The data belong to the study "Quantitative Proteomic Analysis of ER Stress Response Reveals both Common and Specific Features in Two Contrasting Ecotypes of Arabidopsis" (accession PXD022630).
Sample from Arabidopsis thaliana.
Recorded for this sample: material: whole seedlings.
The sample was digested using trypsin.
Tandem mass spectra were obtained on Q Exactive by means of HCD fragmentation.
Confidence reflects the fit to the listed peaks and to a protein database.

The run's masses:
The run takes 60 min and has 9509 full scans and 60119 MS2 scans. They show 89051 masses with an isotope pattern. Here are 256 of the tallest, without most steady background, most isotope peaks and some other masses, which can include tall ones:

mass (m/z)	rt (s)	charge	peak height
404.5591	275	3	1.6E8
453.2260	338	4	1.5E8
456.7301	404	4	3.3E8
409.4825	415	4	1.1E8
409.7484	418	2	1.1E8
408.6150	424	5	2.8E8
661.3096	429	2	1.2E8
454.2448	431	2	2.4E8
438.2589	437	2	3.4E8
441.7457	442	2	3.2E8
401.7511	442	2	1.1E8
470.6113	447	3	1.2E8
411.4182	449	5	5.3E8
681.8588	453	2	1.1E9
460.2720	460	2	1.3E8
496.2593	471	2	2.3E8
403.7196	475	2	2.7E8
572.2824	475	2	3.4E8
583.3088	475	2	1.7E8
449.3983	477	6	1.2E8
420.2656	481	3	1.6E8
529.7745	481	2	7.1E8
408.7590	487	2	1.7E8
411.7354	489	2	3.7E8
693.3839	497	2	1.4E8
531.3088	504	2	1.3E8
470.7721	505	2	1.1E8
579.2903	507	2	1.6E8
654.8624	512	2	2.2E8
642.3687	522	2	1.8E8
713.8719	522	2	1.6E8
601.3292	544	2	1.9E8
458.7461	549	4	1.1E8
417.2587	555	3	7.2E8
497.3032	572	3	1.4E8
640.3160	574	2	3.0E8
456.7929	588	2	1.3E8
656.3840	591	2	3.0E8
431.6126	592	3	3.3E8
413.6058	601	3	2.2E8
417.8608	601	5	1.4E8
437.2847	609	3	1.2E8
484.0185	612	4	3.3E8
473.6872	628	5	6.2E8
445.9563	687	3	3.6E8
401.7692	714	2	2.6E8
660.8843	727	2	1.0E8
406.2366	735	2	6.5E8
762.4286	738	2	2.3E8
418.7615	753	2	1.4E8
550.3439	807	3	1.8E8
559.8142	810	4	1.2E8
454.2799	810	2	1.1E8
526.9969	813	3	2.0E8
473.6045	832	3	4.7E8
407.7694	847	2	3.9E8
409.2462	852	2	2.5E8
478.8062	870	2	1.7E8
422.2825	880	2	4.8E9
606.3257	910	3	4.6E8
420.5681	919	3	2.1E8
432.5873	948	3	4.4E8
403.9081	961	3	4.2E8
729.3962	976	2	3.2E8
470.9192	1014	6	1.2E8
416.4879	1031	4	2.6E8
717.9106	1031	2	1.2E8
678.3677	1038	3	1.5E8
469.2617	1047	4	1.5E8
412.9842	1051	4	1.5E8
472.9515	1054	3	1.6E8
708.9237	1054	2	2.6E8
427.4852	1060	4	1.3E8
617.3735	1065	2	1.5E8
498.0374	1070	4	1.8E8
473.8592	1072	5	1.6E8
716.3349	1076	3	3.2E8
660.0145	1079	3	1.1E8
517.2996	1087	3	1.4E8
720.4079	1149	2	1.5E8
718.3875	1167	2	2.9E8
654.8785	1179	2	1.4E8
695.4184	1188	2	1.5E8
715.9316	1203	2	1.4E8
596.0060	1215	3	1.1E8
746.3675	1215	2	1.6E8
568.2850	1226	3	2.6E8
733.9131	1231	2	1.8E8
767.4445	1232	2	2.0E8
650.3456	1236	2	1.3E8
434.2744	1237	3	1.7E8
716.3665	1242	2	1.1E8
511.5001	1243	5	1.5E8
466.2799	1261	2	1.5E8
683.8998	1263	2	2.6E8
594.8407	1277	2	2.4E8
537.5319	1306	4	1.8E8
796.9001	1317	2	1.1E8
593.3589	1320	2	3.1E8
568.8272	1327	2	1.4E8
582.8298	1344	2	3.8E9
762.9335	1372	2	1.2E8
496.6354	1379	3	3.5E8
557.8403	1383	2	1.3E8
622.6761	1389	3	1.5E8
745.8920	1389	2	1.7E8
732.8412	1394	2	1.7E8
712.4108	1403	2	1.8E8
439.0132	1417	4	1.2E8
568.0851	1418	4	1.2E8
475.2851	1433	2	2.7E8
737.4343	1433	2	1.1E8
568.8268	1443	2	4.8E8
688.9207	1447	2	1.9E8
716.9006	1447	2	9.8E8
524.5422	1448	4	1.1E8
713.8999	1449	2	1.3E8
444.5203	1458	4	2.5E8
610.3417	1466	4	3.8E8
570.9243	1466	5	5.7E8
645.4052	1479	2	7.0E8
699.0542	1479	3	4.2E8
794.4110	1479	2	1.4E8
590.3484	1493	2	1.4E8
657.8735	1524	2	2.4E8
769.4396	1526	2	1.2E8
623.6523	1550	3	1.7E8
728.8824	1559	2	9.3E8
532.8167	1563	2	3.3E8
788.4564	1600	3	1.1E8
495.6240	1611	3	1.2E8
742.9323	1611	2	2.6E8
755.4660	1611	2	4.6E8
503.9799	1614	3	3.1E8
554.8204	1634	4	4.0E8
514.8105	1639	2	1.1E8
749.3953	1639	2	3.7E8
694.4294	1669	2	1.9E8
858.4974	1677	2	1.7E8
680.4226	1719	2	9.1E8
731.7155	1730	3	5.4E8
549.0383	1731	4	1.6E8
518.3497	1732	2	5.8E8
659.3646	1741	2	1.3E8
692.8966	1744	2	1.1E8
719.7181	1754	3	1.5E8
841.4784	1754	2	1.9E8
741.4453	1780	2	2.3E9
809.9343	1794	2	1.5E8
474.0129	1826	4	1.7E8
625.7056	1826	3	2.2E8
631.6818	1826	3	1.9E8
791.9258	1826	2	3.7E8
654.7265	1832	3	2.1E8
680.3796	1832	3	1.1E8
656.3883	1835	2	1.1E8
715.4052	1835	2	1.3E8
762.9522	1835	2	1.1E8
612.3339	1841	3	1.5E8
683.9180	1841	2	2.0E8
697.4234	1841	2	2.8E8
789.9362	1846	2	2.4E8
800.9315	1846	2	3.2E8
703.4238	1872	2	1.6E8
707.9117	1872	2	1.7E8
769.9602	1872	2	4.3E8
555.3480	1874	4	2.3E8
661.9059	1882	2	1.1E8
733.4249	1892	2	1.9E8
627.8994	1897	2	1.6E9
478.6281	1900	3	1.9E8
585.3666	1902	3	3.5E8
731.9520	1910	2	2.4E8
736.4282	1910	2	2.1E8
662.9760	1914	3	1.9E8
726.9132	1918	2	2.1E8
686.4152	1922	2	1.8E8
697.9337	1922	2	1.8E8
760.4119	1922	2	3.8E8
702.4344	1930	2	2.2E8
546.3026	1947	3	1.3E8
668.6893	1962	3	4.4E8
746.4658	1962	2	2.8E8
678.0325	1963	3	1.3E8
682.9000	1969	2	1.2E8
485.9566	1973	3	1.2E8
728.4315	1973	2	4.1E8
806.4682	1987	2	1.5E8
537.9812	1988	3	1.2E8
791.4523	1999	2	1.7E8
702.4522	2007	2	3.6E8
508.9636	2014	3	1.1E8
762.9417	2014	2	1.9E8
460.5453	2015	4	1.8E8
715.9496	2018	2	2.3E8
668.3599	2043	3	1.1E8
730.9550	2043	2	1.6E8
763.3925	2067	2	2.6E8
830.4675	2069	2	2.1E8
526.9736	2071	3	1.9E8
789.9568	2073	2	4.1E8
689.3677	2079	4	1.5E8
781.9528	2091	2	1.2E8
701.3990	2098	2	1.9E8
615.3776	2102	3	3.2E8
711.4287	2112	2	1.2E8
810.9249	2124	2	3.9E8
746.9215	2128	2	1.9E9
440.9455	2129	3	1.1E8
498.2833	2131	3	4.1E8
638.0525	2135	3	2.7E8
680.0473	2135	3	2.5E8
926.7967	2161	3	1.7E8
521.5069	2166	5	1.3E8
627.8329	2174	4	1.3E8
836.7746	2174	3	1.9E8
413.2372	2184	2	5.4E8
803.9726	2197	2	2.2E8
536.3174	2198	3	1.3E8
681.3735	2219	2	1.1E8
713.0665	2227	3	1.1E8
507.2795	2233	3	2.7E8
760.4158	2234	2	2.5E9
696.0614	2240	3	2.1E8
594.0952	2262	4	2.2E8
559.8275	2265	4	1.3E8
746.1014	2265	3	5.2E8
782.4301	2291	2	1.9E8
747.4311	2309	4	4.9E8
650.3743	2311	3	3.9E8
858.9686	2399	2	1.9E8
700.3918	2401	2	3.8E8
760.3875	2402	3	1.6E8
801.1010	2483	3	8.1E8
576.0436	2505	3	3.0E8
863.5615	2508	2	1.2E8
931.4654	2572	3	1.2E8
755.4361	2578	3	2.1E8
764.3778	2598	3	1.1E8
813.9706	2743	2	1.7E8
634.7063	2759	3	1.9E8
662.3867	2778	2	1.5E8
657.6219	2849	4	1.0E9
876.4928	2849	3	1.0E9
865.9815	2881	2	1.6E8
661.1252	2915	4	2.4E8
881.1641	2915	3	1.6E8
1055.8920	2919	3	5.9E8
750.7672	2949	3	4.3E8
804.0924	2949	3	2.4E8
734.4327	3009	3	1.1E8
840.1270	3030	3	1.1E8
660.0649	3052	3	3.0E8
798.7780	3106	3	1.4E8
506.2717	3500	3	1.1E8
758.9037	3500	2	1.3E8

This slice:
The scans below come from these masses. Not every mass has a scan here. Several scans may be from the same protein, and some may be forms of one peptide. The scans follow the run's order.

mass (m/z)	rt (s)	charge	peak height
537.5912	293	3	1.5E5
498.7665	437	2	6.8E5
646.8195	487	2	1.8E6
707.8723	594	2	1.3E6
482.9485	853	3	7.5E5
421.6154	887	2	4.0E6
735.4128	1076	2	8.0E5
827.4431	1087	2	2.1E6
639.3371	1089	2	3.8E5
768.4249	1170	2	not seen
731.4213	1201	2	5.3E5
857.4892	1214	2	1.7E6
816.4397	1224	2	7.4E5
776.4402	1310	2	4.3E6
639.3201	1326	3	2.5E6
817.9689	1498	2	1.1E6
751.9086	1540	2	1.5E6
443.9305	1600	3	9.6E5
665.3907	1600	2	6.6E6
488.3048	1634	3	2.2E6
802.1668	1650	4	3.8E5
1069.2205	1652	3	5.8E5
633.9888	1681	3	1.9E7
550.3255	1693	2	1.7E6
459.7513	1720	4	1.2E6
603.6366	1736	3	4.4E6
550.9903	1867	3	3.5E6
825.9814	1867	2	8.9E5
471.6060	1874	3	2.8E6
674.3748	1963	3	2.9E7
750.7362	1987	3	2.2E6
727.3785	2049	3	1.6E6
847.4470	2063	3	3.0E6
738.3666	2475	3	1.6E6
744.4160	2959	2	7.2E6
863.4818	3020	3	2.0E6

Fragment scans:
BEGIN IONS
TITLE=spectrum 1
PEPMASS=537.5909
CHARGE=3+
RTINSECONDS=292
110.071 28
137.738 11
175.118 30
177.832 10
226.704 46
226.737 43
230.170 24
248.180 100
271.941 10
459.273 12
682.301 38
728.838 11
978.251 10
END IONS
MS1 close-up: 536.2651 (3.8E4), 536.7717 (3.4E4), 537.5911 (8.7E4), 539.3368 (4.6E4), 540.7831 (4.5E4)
Possible identities: unknown

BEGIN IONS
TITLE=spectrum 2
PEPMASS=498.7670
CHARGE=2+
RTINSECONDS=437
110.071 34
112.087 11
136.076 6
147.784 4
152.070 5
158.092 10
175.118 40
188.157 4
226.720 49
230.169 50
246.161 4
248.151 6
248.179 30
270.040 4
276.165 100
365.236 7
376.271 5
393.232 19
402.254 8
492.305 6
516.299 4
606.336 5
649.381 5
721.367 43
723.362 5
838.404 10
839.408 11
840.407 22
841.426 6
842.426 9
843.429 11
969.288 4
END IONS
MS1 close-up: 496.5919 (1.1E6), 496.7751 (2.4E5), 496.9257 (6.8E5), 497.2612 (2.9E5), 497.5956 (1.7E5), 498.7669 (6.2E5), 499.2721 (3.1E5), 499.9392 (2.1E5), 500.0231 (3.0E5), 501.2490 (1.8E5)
Possible identities:
1. (+229.16)-YVGGDTR, 0.90
Assigned peaks:
- y1, 175.118
- y2, 276.165
- b1, 393.232
- b2, 492.305
- b4, 606.336
- b5, 721.367
- y1-NH3, 158.092
- a1, 365.236
- imm(R-NH3), 112.087
- imm(Y), 136.076
- intact tag, 230.169

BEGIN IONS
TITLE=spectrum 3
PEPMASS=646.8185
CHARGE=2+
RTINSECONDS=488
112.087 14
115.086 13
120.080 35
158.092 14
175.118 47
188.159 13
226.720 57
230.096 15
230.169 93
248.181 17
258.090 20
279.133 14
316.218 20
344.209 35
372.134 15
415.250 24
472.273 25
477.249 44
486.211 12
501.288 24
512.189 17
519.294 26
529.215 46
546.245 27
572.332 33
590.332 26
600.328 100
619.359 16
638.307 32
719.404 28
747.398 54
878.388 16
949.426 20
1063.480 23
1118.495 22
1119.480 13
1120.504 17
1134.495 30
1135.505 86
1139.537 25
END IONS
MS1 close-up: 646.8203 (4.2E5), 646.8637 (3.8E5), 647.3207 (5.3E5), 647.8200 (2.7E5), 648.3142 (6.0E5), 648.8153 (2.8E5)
Possible identities: no reliable match

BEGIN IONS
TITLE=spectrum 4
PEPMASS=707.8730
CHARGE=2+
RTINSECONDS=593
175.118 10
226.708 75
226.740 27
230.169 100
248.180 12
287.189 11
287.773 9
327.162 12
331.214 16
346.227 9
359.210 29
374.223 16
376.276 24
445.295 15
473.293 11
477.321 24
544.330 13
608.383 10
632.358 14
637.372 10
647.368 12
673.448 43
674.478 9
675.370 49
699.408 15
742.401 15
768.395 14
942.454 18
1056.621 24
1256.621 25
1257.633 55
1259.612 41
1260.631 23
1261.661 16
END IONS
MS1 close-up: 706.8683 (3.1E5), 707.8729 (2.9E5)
Possible identities:
1. (+229.16)-GSVSSMC(+57.02)TK(+229.16), 0.99
Assigned peaks:
- y1, 376.276
- y2, 477.321
- y3, 637.372
- y4, 768.395
- y6, 942.454
- b1, 287.189
- b2, 374.223
- b3, 473.293
- b5, 647.368
- a2, 346.227
- a3, 445.295
- intact tag, 230.169

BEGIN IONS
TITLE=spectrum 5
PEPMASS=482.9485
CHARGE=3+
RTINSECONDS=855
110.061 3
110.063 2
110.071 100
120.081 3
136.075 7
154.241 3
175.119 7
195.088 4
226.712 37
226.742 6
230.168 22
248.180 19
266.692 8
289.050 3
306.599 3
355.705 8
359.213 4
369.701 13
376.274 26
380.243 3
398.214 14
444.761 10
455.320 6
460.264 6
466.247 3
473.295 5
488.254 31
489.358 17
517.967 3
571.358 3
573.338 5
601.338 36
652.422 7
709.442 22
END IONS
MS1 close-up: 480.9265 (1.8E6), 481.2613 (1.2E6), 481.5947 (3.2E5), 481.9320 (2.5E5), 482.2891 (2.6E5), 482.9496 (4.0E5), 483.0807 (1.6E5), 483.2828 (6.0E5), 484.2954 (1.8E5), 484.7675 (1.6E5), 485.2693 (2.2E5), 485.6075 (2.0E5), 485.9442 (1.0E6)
Possible identities:
1. (+229.16)-EELHGYIK(+229.16), 0.99
Assigned peaks:
- y1, 376.274
- y2, 489.358
- y3, 652.422
- y4, 709.442
- b1, 359.213
- b2, 488.254
- b3, 601.338
- b4^2+, 369.701
- b5^2+, 398.214
- a2, 460.264
- a3, 573.338
- int. HG, 195.088
- imm(H), 110.071
- imm(Y), 136.075
- intact tag, 230.168

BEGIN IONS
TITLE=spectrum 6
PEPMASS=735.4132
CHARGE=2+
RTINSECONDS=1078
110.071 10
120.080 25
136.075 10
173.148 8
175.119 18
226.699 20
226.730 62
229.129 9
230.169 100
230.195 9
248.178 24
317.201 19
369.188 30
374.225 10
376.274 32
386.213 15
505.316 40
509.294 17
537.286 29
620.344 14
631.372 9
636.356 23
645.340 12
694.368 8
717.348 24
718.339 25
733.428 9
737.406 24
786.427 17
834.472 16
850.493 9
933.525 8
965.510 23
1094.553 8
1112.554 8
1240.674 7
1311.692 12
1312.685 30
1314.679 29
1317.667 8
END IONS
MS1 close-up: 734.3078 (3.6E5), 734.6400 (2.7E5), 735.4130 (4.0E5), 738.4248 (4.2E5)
Possible identities:
1. (+229.16)-SGYVTIDEK(+229.16), 0.99
Assigned peaks:
- y1, 376.274
- y2, 505.316
- y3, 620.344
- y4, 733.428
- y5, 834.472
- b1, 317.201
- b2, 374.225
- b3, 537.286
- b4, 636.356
- b5, 737.406
- b6, 850.493
- b7, 965.510
- b8, 1094.553
- a3, 509.294
- imm(Y), 136.075
- intact tag, 230.169

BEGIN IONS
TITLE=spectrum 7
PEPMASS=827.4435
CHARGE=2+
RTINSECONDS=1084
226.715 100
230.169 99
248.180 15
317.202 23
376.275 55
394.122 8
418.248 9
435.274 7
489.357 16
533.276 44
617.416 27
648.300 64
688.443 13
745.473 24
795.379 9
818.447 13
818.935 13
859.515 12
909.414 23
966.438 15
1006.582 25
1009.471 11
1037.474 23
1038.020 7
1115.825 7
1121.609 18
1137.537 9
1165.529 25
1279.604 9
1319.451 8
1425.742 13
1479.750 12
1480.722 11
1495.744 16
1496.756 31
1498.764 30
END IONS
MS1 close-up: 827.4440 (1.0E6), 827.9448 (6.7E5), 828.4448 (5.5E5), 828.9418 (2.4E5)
Possible identities:
1. (+229.16)-STDDFNGAQLK(+229.16), 0.99
Assigned peaks:
- y1, 376.275
- y2, 489.357
- y3, 617.416
- y5, 745.473
- y6, 859.515
- y7, 1006.582
- y8, 1121.609
- b1, 317.202
- b2, 418.248
- b3, 533.276
- b4, 648.300
- b5, 795.379
- b6, 909.414
- b7, 966.438
- b8, 1037.474
- b9, 1165.529
- a8, 1009.471
- a9, 1137.537
- precursor-H2O^2+, 818.447
- precursor-NH3^2+, 818.935
- intact tag, 230.169

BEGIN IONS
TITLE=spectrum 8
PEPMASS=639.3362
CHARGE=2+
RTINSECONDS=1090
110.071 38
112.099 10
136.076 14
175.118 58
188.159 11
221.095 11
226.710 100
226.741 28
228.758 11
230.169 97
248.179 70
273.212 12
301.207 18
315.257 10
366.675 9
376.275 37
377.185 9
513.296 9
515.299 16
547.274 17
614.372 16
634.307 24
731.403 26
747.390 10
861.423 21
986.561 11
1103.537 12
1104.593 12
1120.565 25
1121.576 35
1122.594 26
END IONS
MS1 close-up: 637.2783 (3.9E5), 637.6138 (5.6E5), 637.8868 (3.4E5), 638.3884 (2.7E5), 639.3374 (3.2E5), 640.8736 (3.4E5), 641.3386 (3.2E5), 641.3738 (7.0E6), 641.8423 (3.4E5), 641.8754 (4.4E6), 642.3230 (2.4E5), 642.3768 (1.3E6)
Possible identities:
1. (+229.16)-AMDSINLER, 0.99
Assigned peaks:
- y1, 175.118
- y6, 731.403
- b1, 301.207
- b3, 547.274
- b4, 634.307
- b5, 747.390
- a1, 273.212
- intact tag, 230.169

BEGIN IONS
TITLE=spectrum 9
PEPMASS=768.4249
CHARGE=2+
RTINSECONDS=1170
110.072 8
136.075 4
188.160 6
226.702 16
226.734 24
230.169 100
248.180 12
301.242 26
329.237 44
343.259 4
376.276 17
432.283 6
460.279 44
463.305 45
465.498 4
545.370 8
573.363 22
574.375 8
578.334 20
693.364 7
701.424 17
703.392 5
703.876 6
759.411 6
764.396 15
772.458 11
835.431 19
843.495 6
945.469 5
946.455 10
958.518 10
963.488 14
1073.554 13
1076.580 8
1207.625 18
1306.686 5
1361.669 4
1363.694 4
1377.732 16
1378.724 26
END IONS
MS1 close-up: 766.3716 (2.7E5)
Possible identities:
1. (+229.16)-VMIQAADDSK(+229.16), 0.99
Assigned peaks:
- y1, 376.276
- y2, 463.305
- y3, 578.334
- y4, 693.364
- y5, 764.396
- y6, 835.431
- y7, 963.488
- y8, 1076.580
- y9, 1207.625
- b1, 329.237
- b2, 460.279
- b3, 573.363
- b4, 701.424
- b5, 772.458
- b6, 843.495
- b7, 958.518
- b8, 1073.554
- y7-H2O, 945.469
- y7-NH3, 946.455
- a1, 301.242
- a2, 432.283
- a3, 545.370
- precursor-H2O^2+, 759.411
- intact tag, 230.169
- b3 13C, 574.375

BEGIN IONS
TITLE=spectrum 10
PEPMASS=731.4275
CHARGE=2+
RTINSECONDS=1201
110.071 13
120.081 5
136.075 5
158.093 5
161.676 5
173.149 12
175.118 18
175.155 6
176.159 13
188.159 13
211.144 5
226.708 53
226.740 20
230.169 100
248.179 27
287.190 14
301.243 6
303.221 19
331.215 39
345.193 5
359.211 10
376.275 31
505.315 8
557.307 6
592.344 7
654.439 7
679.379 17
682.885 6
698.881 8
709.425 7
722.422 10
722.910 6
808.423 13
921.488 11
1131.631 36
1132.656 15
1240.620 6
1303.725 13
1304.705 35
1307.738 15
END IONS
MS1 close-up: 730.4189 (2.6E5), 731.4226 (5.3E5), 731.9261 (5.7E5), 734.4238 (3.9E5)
Possible identities:
1. (+229.16)-TPLLESSEK(+229.16), 0.99
Assigned peaks:
- y1, 376.275
- y2, 505.315
- y3, 592.344
- y4, 679.379
- y5, 808.423
- y6, 921.488
- y8, 1131.631
- b1, 331.215
- b4, 654.439
- y8-H2O^2+, 557.307
- a1, 303.221
- precursor-H2O^2+, 722.422
- precursor-NH3^2+, 722.910
- intact tag, 230.169

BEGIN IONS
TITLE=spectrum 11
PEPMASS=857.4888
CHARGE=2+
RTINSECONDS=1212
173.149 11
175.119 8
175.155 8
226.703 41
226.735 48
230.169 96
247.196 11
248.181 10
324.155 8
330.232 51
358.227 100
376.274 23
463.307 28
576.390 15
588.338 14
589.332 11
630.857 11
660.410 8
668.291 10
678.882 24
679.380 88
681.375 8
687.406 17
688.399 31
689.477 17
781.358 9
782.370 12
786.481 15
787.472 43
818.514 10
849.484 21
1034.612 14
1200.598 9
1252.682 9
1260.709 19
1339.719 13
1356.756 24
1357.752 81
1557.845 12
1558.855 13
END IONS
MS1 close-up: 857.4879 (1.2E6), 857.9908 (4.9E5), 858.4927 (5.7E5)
Possible identities:
1. (+229.16)-QPPESQELLSK(+229.16), 0.99
Assigned peaks:
- y1, 376.274
- y2, 463.307
- y3, 576.390
- y4, 689.477
- y5, 818.514
- y10, 1356.756
- y10^2+, 678.882
- b1, 358.227
- b4, 681.375
- y10-NH3, 1339.719
- a1, 330.232
- int. PPE, 324.155
- int. PPESQE, 668.291
- intact tag, 230.169

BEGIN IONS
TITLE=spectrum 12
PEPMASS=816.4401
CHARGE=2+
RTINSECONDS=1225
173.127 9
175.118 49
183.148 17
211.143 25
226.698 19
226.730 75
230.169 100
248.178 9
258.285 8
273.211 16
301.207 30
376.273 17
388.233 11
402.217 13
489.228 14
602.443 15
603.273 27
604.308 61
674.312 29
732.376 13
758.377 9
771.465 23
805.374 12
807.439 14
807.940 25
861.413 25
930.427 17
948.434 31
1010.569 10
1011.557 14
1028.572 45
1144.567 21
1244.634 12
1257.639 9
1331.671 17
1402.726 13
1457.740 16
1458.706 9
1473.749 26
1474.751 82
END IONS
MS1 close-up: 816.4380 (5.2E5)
Possible identities:
1. (+229.16)-ASTDQESPVLSLR, 0.99
Assigned peaks:
- y1, 175.118
- y7, 771.465
- y9, 1028.572
- y11, 1244.634
- y12, 1331.671
- b1, 301.207
- b2, 388.233
- b4, 604.308
- b5, 732.376
- b6, 861.413
- b7, 948.434
- b9, 1144.567
- b10, 1257.639
- b12, 1457.740
- y9-H2O, 1010.569
- y9-NH3, 1011.557
- b7-H2O, 930.427
- a1, 273.211
- precursor-H2O^2+, 807.439
- precursor-NH3^2+, 807.940
- intact tag, 230.169

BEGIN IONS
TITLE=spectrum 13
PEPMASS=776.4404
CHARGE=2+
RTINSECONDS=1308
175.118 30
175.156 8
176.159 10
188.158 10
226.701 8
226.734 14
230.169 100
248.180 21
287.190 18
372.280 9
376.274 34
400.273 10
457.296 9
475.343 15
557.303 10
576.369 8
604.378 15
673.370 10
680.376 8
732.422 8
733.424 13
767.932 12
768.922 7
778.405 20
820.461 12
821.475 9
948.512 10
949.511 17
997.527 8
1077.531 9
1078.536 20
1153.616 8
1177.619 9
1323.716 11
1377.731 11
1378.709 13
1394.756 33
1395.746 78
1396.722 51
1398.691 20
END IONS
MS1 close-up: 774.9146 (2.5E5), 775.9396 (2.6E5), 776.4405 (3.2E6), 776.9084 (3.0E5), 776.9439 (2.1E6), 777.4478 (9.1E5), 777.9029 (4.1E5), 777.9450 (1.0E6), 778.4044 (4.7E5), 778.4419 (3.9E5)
Possible identities:
1. (+229.16)-GLGFQSEEVK(+229.16), 0.99
Assigned peaks:
- y1, 376.274
- y2, 475.343
- y4, 733.424
- y5, 820.461
- b1, 287.190
- b2, 400.273
- b3, 457.296
- b5, 732.422
- b7, 948.512
- b8, 1077.531
- a2, 372.280
- precursor-NH3^2+, 767.932
- intact tag, 230.169
- y5 13C, 821.475

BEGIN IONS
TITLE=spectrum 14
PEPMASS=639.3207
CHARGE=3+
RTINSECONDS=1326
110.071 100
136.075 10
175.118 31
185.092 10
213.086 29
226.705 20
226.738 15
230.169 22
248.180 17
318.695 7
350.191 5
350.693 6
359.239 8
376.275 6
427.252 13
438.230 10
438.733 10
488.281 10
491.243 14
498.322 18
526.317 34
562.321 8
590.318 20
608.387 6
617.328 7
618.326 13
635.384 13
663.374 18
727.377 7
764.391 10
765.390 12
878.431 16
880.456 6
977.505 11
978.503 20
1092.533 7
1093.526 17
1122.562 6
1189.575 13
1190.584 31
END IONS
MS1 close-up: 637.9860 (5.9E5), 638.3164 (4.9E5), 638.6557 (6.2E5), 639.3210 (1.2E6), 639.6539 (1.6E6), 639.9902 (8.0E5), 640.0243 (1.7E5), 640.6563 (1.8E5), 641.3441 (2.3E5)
Possible identities:
1. (+229.16)-M(+15.99)NVHPDVNFEELAR, 0.99
Assigned peaks:
- y1, 175.118
- y3, 359.239
- y4, 488.281
- y5, 617.328
- y6, 764.391
- y7, 878.431
- y8, 977.505
- y9, 1092.533
- y10, 1189.575
- b2, 491.243
- b3, 590.318
- b4, 727.377
- b2-CH4SO, 427.252
- b3-CH4SO, 526.317
- b4-CH4SO, 663.374
- a3, 562.321
- int. PD-CO, 185.092
- int. PD, 213.086
- imm(H), 110.071
- intact tag, 230.169

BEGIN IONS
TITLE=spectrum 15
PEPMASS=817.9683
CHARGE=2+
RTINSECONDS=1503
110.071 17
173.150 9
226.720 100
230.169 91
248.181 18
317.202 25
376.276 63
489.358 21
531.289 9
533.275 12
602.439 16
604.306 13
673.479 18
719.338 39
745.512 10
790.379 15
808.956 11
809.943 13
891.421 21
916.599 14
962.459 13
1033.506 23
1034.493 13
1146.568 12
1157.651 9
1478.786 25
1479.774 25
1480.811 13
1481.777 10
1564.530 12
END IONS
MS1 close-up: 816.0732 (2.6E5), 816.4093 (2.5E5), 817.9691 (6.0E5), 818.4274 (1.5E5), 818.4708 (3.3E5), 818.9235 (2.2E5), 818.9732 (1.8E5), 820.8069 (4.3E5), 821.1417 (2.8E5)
Possible identities:
1. (+229.16)-SSEADATAALLK(+229.16), 0.99
Assigned peaks:
- y1, 376.276
- y2, 489.358
- y3, 602.439
- y4, 673.479
- y7, 916.599
- b1, 317.202
- b3, 533.275
- b4, 604.306
- b5, 719.338
- b6, 790.379
- b7, 891.421
- b8, 962.459
- b9, 1033.506
- b10, 1146.568
- precursor-H2O^2+, 808.956
- intact tag, 230.169
- b9 13C, 1034.493

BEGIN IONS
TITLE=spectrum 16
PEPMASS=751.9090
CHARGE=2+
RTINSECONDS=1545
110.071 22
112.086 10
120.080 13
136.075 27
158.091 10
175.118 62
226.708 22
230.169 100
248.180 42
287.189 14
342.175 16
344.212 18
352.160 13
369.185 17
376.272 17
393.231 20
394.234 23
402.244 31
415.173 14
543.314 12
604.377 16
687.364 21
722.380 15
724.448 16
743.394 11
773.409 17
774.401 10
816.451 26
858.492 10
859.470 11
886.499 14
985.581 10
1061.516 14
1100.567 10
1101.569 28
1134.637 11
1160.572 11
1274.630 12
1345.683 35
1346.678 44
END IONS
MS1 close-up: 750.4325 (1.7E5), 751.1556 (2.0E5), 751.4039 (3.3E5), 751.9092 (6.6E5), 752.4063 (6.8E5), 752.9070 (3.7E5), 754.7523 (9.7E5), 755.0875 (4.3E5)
Possible identities:
1. (+229.16)-GWVDATTLAPSR, 0.90
Assigned peaks:
- y1, 175.118
- y5, 543.314
- y8, 816.451
- b1, 287.189
- b4, 687.364
- y1-NH3, 158.091
- y3-NH3, 342.175
- precursor-NH3^2+, 743.394
- imm(R-NH3), 112.086
- intact tag, 230.169

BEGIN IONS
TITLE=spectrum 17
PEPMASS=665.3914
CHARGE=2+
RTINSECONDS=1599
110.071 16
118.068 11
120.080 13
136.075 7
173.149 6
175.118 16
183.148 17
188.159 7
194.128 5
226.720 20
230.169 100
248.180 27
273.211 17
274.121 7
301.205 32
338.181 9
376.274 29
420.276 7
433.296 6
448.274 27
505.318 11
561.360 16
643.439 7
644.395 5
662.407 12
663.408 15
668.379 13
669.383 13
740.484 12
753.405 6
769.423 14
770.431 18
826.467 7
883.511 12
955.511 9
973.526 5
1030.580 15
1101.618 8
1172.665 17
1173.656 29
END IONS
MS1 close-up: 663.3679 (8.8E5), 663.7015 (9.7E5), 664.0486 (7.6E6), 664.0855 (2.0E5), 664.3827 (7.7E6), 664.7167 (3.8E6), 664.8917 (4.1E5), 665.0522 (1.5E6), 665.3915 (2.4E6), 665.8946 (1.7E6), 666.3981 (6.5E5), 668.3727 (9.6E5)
Possible identities:
1. (+229.16)-AFLTYEK(+229.16), 0.99
Assigned peaks:
- y1, 376.274
- y2, 505.318
- y3, 668.379
- y4, 769.423
- b1, 301.205
- b2, 448.274
- b3, 561.360
- b4, 662.407
- b4-H2O, 644.395
- a1, 273.211
- a2, 420.276
- imm(F), 120.080
- imm(Y), 136.075
- intact tag, 230.169

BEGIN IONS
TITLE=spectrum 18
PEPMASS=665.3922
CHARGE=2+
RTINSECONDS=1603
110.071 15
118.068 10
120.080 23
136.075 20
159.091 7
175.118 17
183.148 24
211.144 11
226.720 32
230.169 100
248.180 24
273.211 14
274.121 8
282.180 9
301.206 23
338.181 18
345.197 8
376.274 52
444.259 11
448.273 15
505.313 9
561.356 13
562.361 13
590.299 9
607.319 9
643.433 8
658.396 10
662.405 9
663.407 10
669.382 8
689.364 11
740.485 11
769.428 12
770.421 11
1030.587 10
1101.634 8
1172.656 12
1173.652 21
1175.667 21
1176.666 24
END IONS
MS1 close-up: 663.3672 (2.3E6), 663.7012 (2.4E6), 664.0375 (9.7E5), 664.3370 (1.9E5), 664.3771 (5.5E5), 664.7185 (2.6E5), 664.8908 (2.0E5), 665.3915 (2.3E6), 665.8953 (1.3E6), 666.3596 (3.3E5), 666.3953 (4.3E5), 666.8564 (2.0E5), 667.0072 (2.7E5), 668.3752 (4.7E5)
Same precursor as scan 17 and at about the same time. Shared peaks include that scan's b1, b2, b3, b4, y1, y2 and y4.
Possible identities:
1. (+229.16)-AFLTYEK(+229.16), 0.99
Assigned peaks:
- y1, 376.274
- y2, 505.313
- y4, 769.428
- b1, 301.206
- b2, 448.273
- b3, 561.356
- b4, 662.405
- a1, 273.211
- imm(F), 120.080
- imm(Y), 136.075
- intact tag, 230.169
- y4 13C, 770.421

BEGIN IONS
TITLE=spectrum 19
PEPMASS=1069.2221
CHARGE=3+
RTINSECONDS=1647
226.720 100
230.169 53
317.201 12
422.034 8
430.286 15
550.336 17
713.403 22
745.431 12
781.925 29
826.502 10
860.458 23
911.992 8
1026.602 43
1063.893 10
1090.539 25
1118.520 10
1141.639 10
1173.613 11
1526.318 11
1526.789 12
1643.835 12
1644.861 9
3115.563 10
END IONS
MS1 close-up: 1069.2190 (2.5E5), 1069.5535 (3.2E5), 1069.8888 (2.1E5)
Possible identities:
1. (+229.16)-SLSIDDEESK(+229.16)PGSSSSN(+0.98)SLLYSSK(+229.16), 0.90
Assigned peaks:
- y3, 550.336
- y4, 713.403
- y5, 826.502
- y7, 1026.602
- y8, 1141.639
- y14, 1643.835
- y18^2+, 1173.613
- b1, 317.201
- b2, 430.286
- b5, 745.431
- b6, 860.458
- b10^2+, 781.925
- b17^2+, 1090.539
- intact tag, 230.169
- y14 13C, 1644.861

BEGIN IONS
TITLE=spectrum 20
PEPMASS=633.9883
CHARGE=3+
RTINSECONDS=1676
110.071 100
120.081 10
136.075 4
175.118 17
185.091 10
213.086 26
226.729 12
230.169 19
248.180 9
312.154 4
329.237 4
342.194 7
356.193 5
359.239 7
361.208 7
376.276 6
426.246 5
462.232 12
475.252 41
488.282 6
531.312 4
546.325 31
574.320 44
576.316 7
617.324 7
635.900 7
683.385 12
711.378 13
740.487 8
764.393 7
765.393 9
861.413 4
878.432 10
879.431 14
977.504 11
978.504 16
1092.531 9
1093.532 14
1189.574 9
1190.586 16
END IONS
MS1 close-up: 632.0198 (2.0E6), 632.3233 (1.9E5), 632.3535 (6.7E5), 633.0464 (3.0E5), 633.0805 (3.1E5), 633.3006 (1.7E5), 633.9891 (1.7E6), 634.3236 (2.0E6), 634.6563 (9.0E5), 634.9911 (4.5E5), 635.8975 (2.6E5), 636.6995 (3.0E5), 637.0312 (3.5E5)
Relative to scan 14, this peptide measures about 16.00 Da lighter. Recurring here: scan 14's y3, y4, y5, y6, y7, y8, y9 and y10. Moved by the same mass: that scan's b2 to 475.252, b3 to 574.320, b4 to 711.378.
Possible identities:
1. (+229.16)-MNVHPDVNFEELAR, 0.99
Assigned peaks:
- y1, 175.118
- y3, 359.239
- y4, 488.282
- y5, 617.324
- y6, 764.393
- y7, 878.432
- y8, 977.504
- y9, 1092.531
- y10, 1189.574
- b1, 361.208
- b2, 475.252
- b3, 574.320
- b4, 711.378
- b4^2+, 356.193
- b6^2+, 462.232
- y7-NH3, 861.413
- a3, 546.325
- a4, 683.385
- int. PD-CO, 185.091
- int. PD, 213.086
- int. PDV, 312.154
- imm(H), 110.071
- imm(F), 120.081
- intact tag, 230.169

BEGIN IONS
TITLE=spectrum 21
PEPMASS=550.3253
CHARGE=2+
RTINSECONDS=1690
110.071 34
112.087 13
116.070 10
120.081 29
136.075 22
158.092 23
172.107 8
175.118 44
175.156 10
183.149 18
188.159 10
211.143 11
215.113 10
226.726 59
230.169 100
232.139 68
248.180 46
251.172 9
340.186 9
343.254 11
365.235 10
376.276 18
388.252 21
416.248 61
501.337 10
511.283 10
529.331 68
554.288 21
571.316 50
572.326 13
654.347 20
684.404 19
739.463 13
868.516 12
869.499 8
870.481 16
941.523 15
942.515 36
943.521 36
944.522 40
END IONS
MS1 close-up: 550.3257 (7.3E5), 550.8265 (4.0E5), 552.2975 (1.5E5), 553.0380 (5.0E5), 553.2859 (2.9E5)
Possible identities:
1. (+229.16)-WIPIEGR, 0.99
Assigned peaks:
- y1, 175.118
- y2, 232.139
- y5, 571.316
- y6, 684.404
- b1, 416.248
- b2, 529.331
- b4, 739.463
- b5, 868.516
- y1-NH3, 158.092
- y2-NH3, 215.113
- y5-NH3, 554.288
- a1, 388.252
- a2, 501.337
- int. IP-CO, 183.149
- int. IP, 211.143
- int. PIE, 340.186
- imm(R-NH3), 112.087
- intact tag, 230.169
- y5 13C, 572.326

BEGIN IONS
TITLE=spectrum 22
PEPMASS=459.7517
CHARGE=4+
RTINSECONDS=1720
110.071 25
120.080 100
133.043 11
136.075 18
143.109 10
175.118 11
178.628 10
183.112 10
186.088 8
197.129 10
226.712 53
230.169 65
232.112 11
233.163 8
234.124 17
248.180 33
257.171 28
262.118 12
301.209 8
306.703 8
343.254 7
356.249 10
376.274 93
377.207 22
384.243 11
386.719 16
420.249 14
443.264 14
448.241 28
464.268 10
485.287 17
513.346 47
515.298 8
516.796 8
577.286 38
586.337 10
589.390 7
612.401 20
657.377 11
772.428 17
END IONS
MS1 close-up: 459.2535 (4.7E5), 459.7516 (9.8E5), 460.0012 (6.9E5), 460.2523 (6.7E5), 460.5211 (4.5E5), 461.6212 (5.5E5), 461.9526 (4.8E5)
Possible identities:
1. (+229.16)-M(+15.99)AEINFLC(+57.02)VHK(+229.16), 0.99
Assigned peaks:
- y1, 376.274
- y2, 513.346
- y2^2+, 257.171
- y3, 612.401
- y3^2+, 306.703
- y4, 772.428
- y4^2+, 386.719
- y5^2+, 443.264
- y6^2+, 516.796
- b1, 377.207
- b2, 448.241
- b3, 577.286
- b2-CH4SO, 384.243
- a2, 420.249
- int. NF-CO, 234.124
- int. NF, 262.118
- imm(H), 110.071
- imm(F), 120.080
- imm(C(cam)), 133.043
- intact tag, 230.169

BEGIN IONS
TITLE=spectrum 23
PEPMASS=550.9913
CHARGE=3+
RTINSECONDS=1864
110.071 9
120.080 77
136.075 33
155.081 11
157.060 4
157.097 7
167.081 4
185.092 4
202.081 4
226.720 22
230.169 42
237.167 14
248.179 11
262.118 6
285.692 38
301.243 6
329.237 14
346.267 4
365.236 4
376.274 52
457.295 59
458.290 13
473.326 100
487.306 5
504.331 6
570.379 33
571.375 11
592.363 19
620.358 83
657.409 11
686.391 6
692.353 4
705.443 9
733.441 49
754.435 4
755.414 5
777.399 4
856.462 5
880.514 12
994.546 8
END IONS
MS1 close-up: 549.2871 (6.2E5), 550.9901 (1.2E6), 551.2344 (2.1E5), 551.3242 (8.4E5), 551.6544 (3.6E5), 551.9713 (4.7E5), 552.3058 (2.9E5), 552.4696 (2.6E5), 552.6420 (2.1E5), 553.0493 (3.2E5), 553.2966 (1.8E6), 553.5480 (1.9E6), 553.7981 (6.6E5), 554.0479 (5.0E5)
Possible identities:
1. (+229.16)-VQYIFNSPPK(+229.16), 0.99
Assigned peaks:
- y1, 376.274
- y2, 473.326
- y2^2+, 237.167
- y3, 570.379
- y3^2+, 285.692
- y4, 657.409
- b1, 329.237
- b2, 457.295
- b3, 620.358
- b4, 733.441
- b5, 880.514
- b6, 994.546
- a1, 301.243
- a3, 592.363
- a4, 705.443
- int. SP-CO, 157.097
- int. SP-H2O, 167.081
- int. SP, 185.092
- int. NS, 202.081
- int. FN, 262.118
- imm(F), 120.080
- imm(Y), 136.075
- intact tag, 230.169
- b2 13C, 458.290
- y3 13C, 571.375

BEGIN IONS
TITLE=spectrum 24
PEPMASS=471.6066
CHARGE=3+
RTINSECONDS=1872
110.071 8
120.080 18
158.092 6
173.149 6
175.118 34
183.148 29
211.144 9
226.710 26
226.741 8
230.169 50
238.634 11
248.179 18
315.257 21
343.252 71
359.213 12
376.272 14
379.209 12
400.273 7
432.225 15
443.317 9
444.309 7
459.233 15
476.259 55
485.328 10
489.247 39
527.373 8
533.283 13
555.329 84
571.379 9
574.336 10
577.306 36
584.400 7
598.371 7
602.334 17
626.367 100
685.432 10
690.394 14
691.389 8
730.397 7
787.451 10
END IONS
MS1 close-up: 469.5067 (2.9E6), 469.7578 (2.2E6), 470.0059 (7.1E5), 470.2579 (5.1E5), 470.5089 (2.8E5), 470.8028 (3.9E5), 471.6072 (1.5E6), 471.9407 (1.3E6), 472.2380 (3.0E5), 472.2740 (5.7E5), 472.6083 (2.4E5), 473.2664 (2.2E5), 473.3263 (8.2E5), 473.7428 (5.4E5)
Possible identities:
1. (+229.16)-LPDAPITPGFR, 0.99
Assigned peaks:
- y1, 175.118
- y3, 379.209
- y4, 476.259
- y4^2+, 238.634
- y5, 577.306
- y6, 690.394
- y7, 787.451
- b1, 343.252
- b3, 555.329
- b4, 626.367
- y1-NH3, 158.092
- y4-NH3, 459.233
- a1, 315.257
- a4, 598.371
- int. PI-CO, 183.148
- int. PI, 211.144
- imm(F), 120.080
- intact tag, 230.169
- y6 13C, 691.389

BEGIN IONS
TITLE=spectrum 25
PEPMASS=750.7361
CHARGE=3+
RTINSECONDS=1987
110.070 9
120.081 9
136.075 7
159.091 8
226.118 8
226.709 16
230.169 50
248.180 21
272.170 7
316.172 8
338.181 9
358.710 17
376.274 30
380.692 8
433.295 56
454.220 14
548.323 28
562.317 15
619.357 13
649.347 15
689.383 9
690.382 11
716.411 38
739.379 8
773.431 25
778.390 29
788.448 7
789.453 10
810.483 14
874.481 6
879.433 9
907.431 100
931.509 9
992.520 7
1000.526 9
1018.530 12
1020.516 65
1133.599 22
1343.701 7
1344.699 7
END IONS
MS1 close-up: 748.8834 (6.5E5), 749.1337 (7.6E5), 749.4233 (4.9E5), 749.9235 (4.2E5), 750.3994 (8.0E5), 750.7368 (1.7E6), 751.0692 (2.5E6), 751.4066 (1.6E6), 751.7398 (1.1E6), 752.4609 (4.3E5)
Possible identities:
1. (+229.16)-ANFSEELLVSGTGPADGK(+229.16), 0.99
Assigned peaks:
- y1, 376.274
- y2, 433.295
- y3, 548.323
- y4, 619.357
- y5, 716.411
- y5^2+, 358.710
- y6, 773.431
- y7, 874.481
- y8, 931.509
- y9, 1018.530
- b3, 562.317
- b4, 649.347
- b5, 778.390
- b6, 907.431
- b7, 1020.516
- b8, 1133.599
- y9-H2O, 1000.526
- a6, 879.433
- a7, 992.520
- int. GPA, 226.118
- imm(F), 120.081
- intact tag, 230.169

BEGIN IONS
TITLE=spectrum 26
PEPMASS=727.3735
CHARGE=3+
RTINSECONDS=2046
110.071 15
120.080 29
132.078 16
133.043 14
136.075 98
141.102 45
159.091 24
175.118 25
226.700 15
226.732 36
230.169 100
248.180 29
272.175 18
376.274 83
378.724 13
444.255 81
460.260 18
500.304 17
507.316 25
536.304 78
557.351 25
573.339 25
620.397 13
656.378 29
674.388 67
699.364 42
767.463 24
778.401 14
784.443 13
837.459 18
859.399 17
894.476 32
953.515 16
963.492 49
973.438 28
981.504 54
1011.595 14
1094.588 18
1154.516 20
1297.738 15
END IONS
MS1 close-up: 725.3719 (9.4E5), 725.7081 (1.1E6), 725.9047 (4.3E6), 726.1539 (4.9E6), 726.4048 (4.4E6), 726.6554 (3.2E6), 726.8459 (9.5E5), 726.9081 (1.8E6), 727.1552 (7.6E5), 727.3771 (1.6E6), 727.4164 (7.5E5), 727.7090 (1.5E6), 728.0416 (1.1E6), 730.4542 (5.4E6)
Possible identities:
1. (+229.16)-TELTYGSLLNC(+57.02)YC(+57.02)K(+229.16), 0.99
Assigned peaks:
- y1, 376.274
- y2, 536.304
- y3, 699.364
- y4, 859.399
- y5, 973.438
- b2, 460.260
- b3, 573.339
- b4, 674.388
- b5, 837.459
- b6, 894.476
- b7, 981.504
- b8, 1094.588
- b4-H2O, 656.378
- b7-H2O, 963.492
- a7, 953.515
- imm(C(cam)), 133.043
- imm(Y), 136.075
- intact tag, 230.169

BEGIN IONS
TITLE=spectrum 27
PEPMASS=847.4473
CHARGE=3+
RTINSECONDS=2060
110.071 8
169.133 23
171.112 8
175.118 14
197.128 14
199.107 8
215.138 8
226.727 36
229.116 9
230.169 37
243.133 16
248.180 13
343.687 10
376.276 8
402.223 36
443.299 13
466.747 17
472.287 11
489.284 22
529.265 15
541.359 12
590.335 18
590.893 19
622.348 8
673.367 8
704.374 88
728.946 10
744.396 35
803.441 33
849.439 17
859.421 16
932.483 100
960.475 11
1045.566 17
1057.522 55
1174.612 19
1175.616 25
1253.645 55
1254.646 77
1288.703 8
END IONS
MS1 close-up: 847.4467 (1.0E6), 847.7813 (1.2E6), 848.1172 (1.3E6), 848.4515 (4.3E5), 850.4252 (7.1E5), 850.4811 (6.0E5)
Possible identities:
1. (+229.16)-STATNVEIELPVPTDASNPTVR, 0.99
Assigned peaks:
- y1, 175.118
- y4, 472.287
- y6, 673.367
- y7, 744.396
- y8, 859.421
- y9, 960.475
- y10, 1057.522
- y10^2+, 529.265
- y12, 1253.645
- b3, 489.284
- b4, 590.335
- b5, 704.374
- b6, 803.441
- b7, 932.483
- b8, 1045.566
- b9, 1174.612
- int. PV-CO, 169.133
- int. PT-CO, 171.112
- int. PV, 197.128
- int. PT, 199.107
- int. EI-CO, 215.138
- int. VE, 229.116
- int. EI, 243.133
- intact tag, 230.169
- b9 13C, 1175.616
- y12 13C, 1254.646

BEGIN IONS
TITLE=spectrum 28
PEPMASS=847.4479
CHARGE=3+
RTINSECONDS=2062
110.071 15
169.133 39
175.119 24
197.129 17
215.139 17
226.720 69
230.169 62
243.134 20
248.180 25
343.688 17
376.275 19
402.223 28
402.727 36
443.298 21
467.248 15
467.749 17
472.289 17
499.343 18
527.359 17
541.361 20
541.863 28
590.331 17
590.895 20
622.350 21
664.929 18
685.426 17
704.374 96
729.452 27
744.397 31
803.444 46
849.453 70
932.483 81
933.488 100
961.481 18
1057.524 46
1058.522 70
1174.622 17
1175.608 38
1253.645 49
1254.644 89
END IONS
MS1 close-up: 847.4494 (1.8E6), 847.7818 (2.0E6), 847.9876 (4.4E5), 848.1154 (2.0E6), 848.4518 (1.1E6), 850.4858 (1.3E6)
Same precursor as scan 27 and at about the same time. The peaks in common include scan 27's b6, b7, b9, y1, y4, y7, y10 and y12.
Possible identities:
1. (+229.16)-STATNVEIELPVPTDASNPTVR, 0.90
Assigned peaks:
- y1, 175.119
- y4, 472.289
- y7, 744.397
- y10, 1057.524
- y12, 1253.645
- b4, 590.331
- b5, 704.374
- b6, 803.444
- b7, 932.483
- b9, 1174.622
- intact tag, 230.169

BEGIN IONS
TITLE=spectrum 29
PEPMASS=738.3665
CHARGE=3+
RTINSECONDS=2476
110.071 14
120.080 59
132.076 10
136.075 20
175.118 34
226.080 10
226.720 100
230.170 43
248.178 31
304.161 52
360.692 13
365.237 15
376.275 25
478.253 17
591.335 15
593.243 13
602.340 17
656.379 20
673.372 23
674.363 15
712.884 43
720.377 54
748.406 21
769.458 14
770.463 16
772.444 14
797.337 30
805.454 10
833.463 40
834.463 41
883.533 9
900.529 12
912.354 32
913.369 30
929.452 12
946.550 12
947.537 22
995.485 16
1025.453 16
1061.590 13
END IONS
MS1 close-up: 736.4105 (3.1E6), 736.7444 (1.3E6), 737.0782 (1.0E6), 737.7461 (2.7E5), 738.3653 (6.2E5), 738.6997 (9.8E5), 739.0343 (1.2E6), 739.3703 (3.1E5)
Possible identities:
1. (+229.16)-TM(+15.99)LELLNQLDGFSSDER, 0.99
Assigned peaks:
- y1, 175.118
- y2, 304.161
- y5, 593.243
- y7, 797.337
- y8, 912.354
- y9, 1025.453
- b2, 478.253
- b3, 591.335
- b4, 720.377
- b5, 833.463
- b6, 946.550
- b4-CH4SO, 656.379
- b5-CH4SO, 769.458
- imm(F), 120.080
- intact tag, 230.170
- b5 13C, 834.463
- y8 13C, 913.369

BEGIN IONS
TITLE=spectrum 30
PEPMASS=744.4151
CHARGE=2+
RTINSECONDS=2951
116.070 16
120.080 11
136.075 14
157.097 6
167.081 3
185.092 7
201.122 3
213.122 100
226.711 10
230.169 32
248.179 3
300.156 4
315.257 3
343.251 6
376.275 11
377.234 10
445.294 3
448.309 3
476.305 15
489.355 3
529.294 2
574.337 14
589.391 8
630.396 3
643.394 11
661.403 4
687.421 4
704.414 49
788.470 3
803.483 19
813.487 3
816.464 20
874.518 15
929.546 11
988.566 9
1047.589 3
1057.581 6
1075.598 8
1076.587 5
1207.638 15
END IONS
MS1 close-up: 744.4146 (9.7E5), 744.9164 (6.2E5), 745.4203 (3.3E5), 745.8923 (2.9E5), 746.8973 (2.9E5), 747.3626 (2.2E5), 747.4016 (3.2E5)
Possible identities:
1. (+229.16)-FVIDVANSLSPP, 0.99
Assigned peaks:
- y1, 116.070
- y2, 213.122
- y3, 300.156
- b1, 377.234
- b2, 476.305
- b3, 589.391
- b4, 704.414
- b5, 803.483
- b6, 874.518
- b7, 988.566
- b8, 1075.598
- b8-H2O, 1057.581
- a2, 448.309
- a8, 1047.589
- int. SP-CO, 157.097
- int. SP-H2O, 167.081
- int. SP, 185.092
- int. SL, 201.122
- imm(F), 120.080
- intact tag, 230.169
- b8 13C, 1076.587

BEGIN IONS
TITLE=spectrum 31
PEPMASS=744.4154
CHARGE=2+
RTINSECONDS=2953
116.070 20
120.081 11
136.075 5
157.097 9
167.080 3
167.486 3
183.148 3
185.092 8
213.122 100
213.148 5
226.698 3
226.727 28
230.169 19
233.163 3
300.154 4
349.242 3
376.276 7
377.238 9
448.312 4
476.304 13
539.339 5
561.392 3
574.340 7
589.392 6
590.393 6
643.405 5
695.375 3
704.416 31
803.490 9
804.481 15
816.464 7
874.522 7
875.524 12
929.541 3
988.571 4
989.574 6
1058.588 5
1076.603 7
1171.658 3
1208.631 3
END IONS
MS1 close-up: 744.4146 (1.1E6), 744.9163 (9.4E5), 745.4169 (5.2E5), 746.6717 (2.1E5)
The same precursor as scan 30 and at about the same time. Recurring here: scan 30's b3, b4, b5, b6, b7, y1, y2 and y3.
Possible identities:
1. (+229.16)-FVIDVANSLSPP, 0.99
Assigned peaks:
- y1, 116.070
- y2, 213.122
- y3, 300.154
- b1, 377.238
- b2, 476.304
- b3, 589.392
- b4, 704.416
- b5, 803.490
- b6, 874.522
- b7, 988.571
- b9-NH3, 1171.658
- a1, 349.242
- a2, 448.312
- a3, 561.392
- int. SP-CO, 157.097
- int. SP-H2O, 167.080
- int. SP, 185.092
- imm(F), 120.081
- intact tag, 230.169

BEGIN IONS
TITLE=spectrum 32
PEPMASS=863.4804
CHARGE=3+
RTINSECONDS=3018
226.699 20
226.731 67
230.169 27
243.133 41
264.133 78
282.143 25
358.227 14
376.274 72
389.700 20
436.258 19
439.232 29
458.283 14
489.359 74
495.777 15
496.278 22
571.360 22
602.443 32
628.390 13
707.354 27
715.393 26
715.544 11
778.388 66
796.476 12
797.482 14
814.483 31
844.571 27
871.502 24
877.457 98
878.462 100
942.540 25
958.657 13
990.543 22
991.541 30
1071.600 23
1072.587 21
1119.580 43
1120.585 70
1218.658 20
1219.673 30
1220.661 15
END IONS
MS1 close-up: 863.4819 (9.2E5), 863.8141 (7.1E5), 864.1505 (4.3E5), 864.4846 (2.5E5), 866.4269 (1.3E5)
Possible identities:
1. (+229.16)-DILGSVGAETEDSQIELLLK(+229.16), 0.99
Assigned peaks:
- y1, 376.274
- y2, 489.359
- y3, 602.443
- y4, 715.544
- y5, 844.571
- b2, 458.283
- b3, 571.360
- b4, 628.390
- b5, 715.393
- b6, 814.483
- b7, 871.502
- b8, 942.540
- b9, 1071.600
- b6-H2O, 796.476
- intact tag, 230.169
- b9 13C, 1072.587

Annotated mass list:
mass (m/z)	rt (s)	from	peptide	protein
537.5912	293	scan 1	unlabelled	-
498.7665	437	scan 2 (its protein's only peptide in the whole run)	(+229.16)-YVGGDTR	POQ (rests on one peptide)
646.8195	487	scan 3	unlabelled	-
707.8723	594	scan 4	(+229.16)-GSVSSMC(+57.02)TK(+229.16)	SCPL46
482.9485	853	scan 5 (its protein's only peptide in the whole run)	(+229.16)-EELHGYIK(+229.16)	GLCAT14A (rests on one peptide)
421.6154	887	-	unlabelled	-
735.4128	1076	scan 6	(+229.16)-SGYVTIDEK(+229.16)	SCPL46
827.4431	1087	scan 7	(+229.16)-STDDFNGAQLK(+229.16)	RPT5A (or a close relative)
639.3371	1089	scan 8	(+229.16)-AMDSINLER	Elongation factor family protein (F4IPW5)
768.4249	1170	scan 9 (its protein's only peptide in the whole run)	(+229.16)-VMIQAADDSK(+229.16)	PNC2 (rests on one peptide)
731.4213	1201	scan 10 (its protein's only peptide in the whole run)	(+229.16)-TPLLESSEK(+229.16)	SMP-LTD domain-containing protein (A0A5S9WTY4) (rests on one peptide)
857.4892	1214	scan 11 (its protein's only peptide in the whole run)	(+229.16)-QPPESQELLSK(+229.16)	hypothetical protein (A0A7G2EHY1) (rests on one peptide)
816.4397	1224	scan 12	(+229.16)-ASTDQESPVLSLR	TIN1
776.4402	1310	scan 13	(+229.16)-GLGFQSEEVK(+229.16)	TIN1
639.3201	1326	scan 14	(+229.16)-M(+15.99)NVHPDVNFEELAR	RPT5A
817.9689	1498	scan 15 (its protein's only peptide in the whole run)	(+229.16)-SSEADATAALLK(+229.16)	PAS1 (rests on one peptide)
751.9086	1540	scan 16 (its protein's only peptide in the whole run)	(+229.16)-GWVDATTLAPSR	CST (rests on one peptide)
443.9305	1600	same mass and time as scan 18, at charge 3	(+229.16)-AFLTYEK(+229.16)	Elongation factor family protein (F4IPW5)
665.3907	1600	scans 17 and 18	(+229.16)-AFLTYEK(+229.16)	Elongation factor family protein (F4IPW5)
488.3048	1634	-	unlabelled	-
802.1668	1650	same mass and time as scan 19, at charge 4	(+229.16)-SLSIDDEESK(+229.16)PGSSSSN(+0.98)SLLYSSK(+229.16)	GWD3
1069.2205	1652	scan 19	(+229.16)-SLSIDDEESK(+229.16)PGSSSSN(+0.98)SLLYSSK(+229.16)	GWD3
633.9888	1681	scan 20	(+229.16)-MNVHPDVNFEELAR	RPT5A
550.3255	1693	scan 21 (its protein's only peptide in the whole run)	(+229.16)-WIPIEGR	QUA2 (rests on one peptide)
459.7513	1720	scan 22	(+229.16)-M(+15.99)AEINFLC(+57.02)VHK(+229.16)	NMT1
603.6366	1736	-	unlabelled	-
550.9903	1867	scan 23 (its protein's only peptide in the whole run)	(+229.16)-VQYIFNSPPK(+229.16)	Selenoprotein F (A0A178W3Q1) (rests on one peptide)
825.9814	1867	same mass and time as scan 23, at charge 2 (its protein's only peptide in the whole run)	(+229.16)-VQYIFNSPPK(+229.16)	Selenoprotein F (A0A178W3Q1) (rests on one peptide)
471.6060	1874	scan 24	(+229.16)-LPDAPITPGFR	NMT1 (or a close relative)
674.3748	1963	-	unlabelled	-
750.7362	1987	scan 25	(+229.16)-ANFSEELLVSGTGPADGK(+229.16)	GWD3
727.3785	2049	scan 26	(+229.16)-TELTYGSLLNC(+57.02)YC(+57.02)K(+229.16)	hypothetical protein (A0A7G2E5K6)
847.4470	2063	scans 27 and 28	(+229.16)-STATNVEIELPVPTDASNPTVR	hypothetical protein (A0A7G2E5K6)
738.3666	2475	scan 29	(+229.16)-TM(+15.99)LELLNQLDGFSSDER	RPT5A
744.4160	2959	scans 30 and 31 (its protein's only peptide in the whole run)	(+229.16)-FVIDVANSLSPP	CAD9 (rests on one peptide)
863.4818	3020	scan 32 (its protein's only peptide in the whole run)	(+229.16)-DILGSVGAETEDSQIELLLK(+229.16)	RPP2A (rests on one peptide)

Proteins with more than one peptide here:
- Scans 4 and 6: 2 peptides of Serine carboxypeptidase-like 46 (SCPL46, Q8VY01). These scans cover residues 49-57 and 257-265 of its 465 residues.
- Scans 7, 14, 20 and 29: 3 peptides of 26S proteasome regulatory subunit 6A homolog A (RPT5A, Q9SEI2). These scans cover residues 294-310 and 358-382 of its 424 residues. 1 of the peptides could also come from a close relative.
- Scans 8, 17 and 18: 2 peptides of Elongation factor family protein (EMB2785, F4IPW5). These scans cover residues 92-100 and 534-540 of its 671 residues.
- Scans 12 and 13: 2 peptides of Protein TUNICAMYCIN INDUCED 1 (TIN1, Q84JN2). These scans cover residues 50-59 and 217-229 of its 424 residues.
- Scans 19 and 25: 2 peptides of Phosphoglucan, water dikinase, chloroplastic (GWD3, Q6ZY51). These scans cover residues 835-858 and 1116-1133 of its 1196 residues.
- Scans 22 and 24: 2 peptides of Glycylpeptide N-tetradecanoyltransferase 1 (NMT1, Q9LTR9). These scans cover residues 178-188 and 265-275 of its 434 residues. 1 of the peptides could also come from a close relative.
- Scans 26, 27 and 28: 2 peptides of hypothetical protein (AT9943_LOCUS4276, A0A7G2E5K6). These scans cover residues 248-269 and 483-496 of its 852 residues.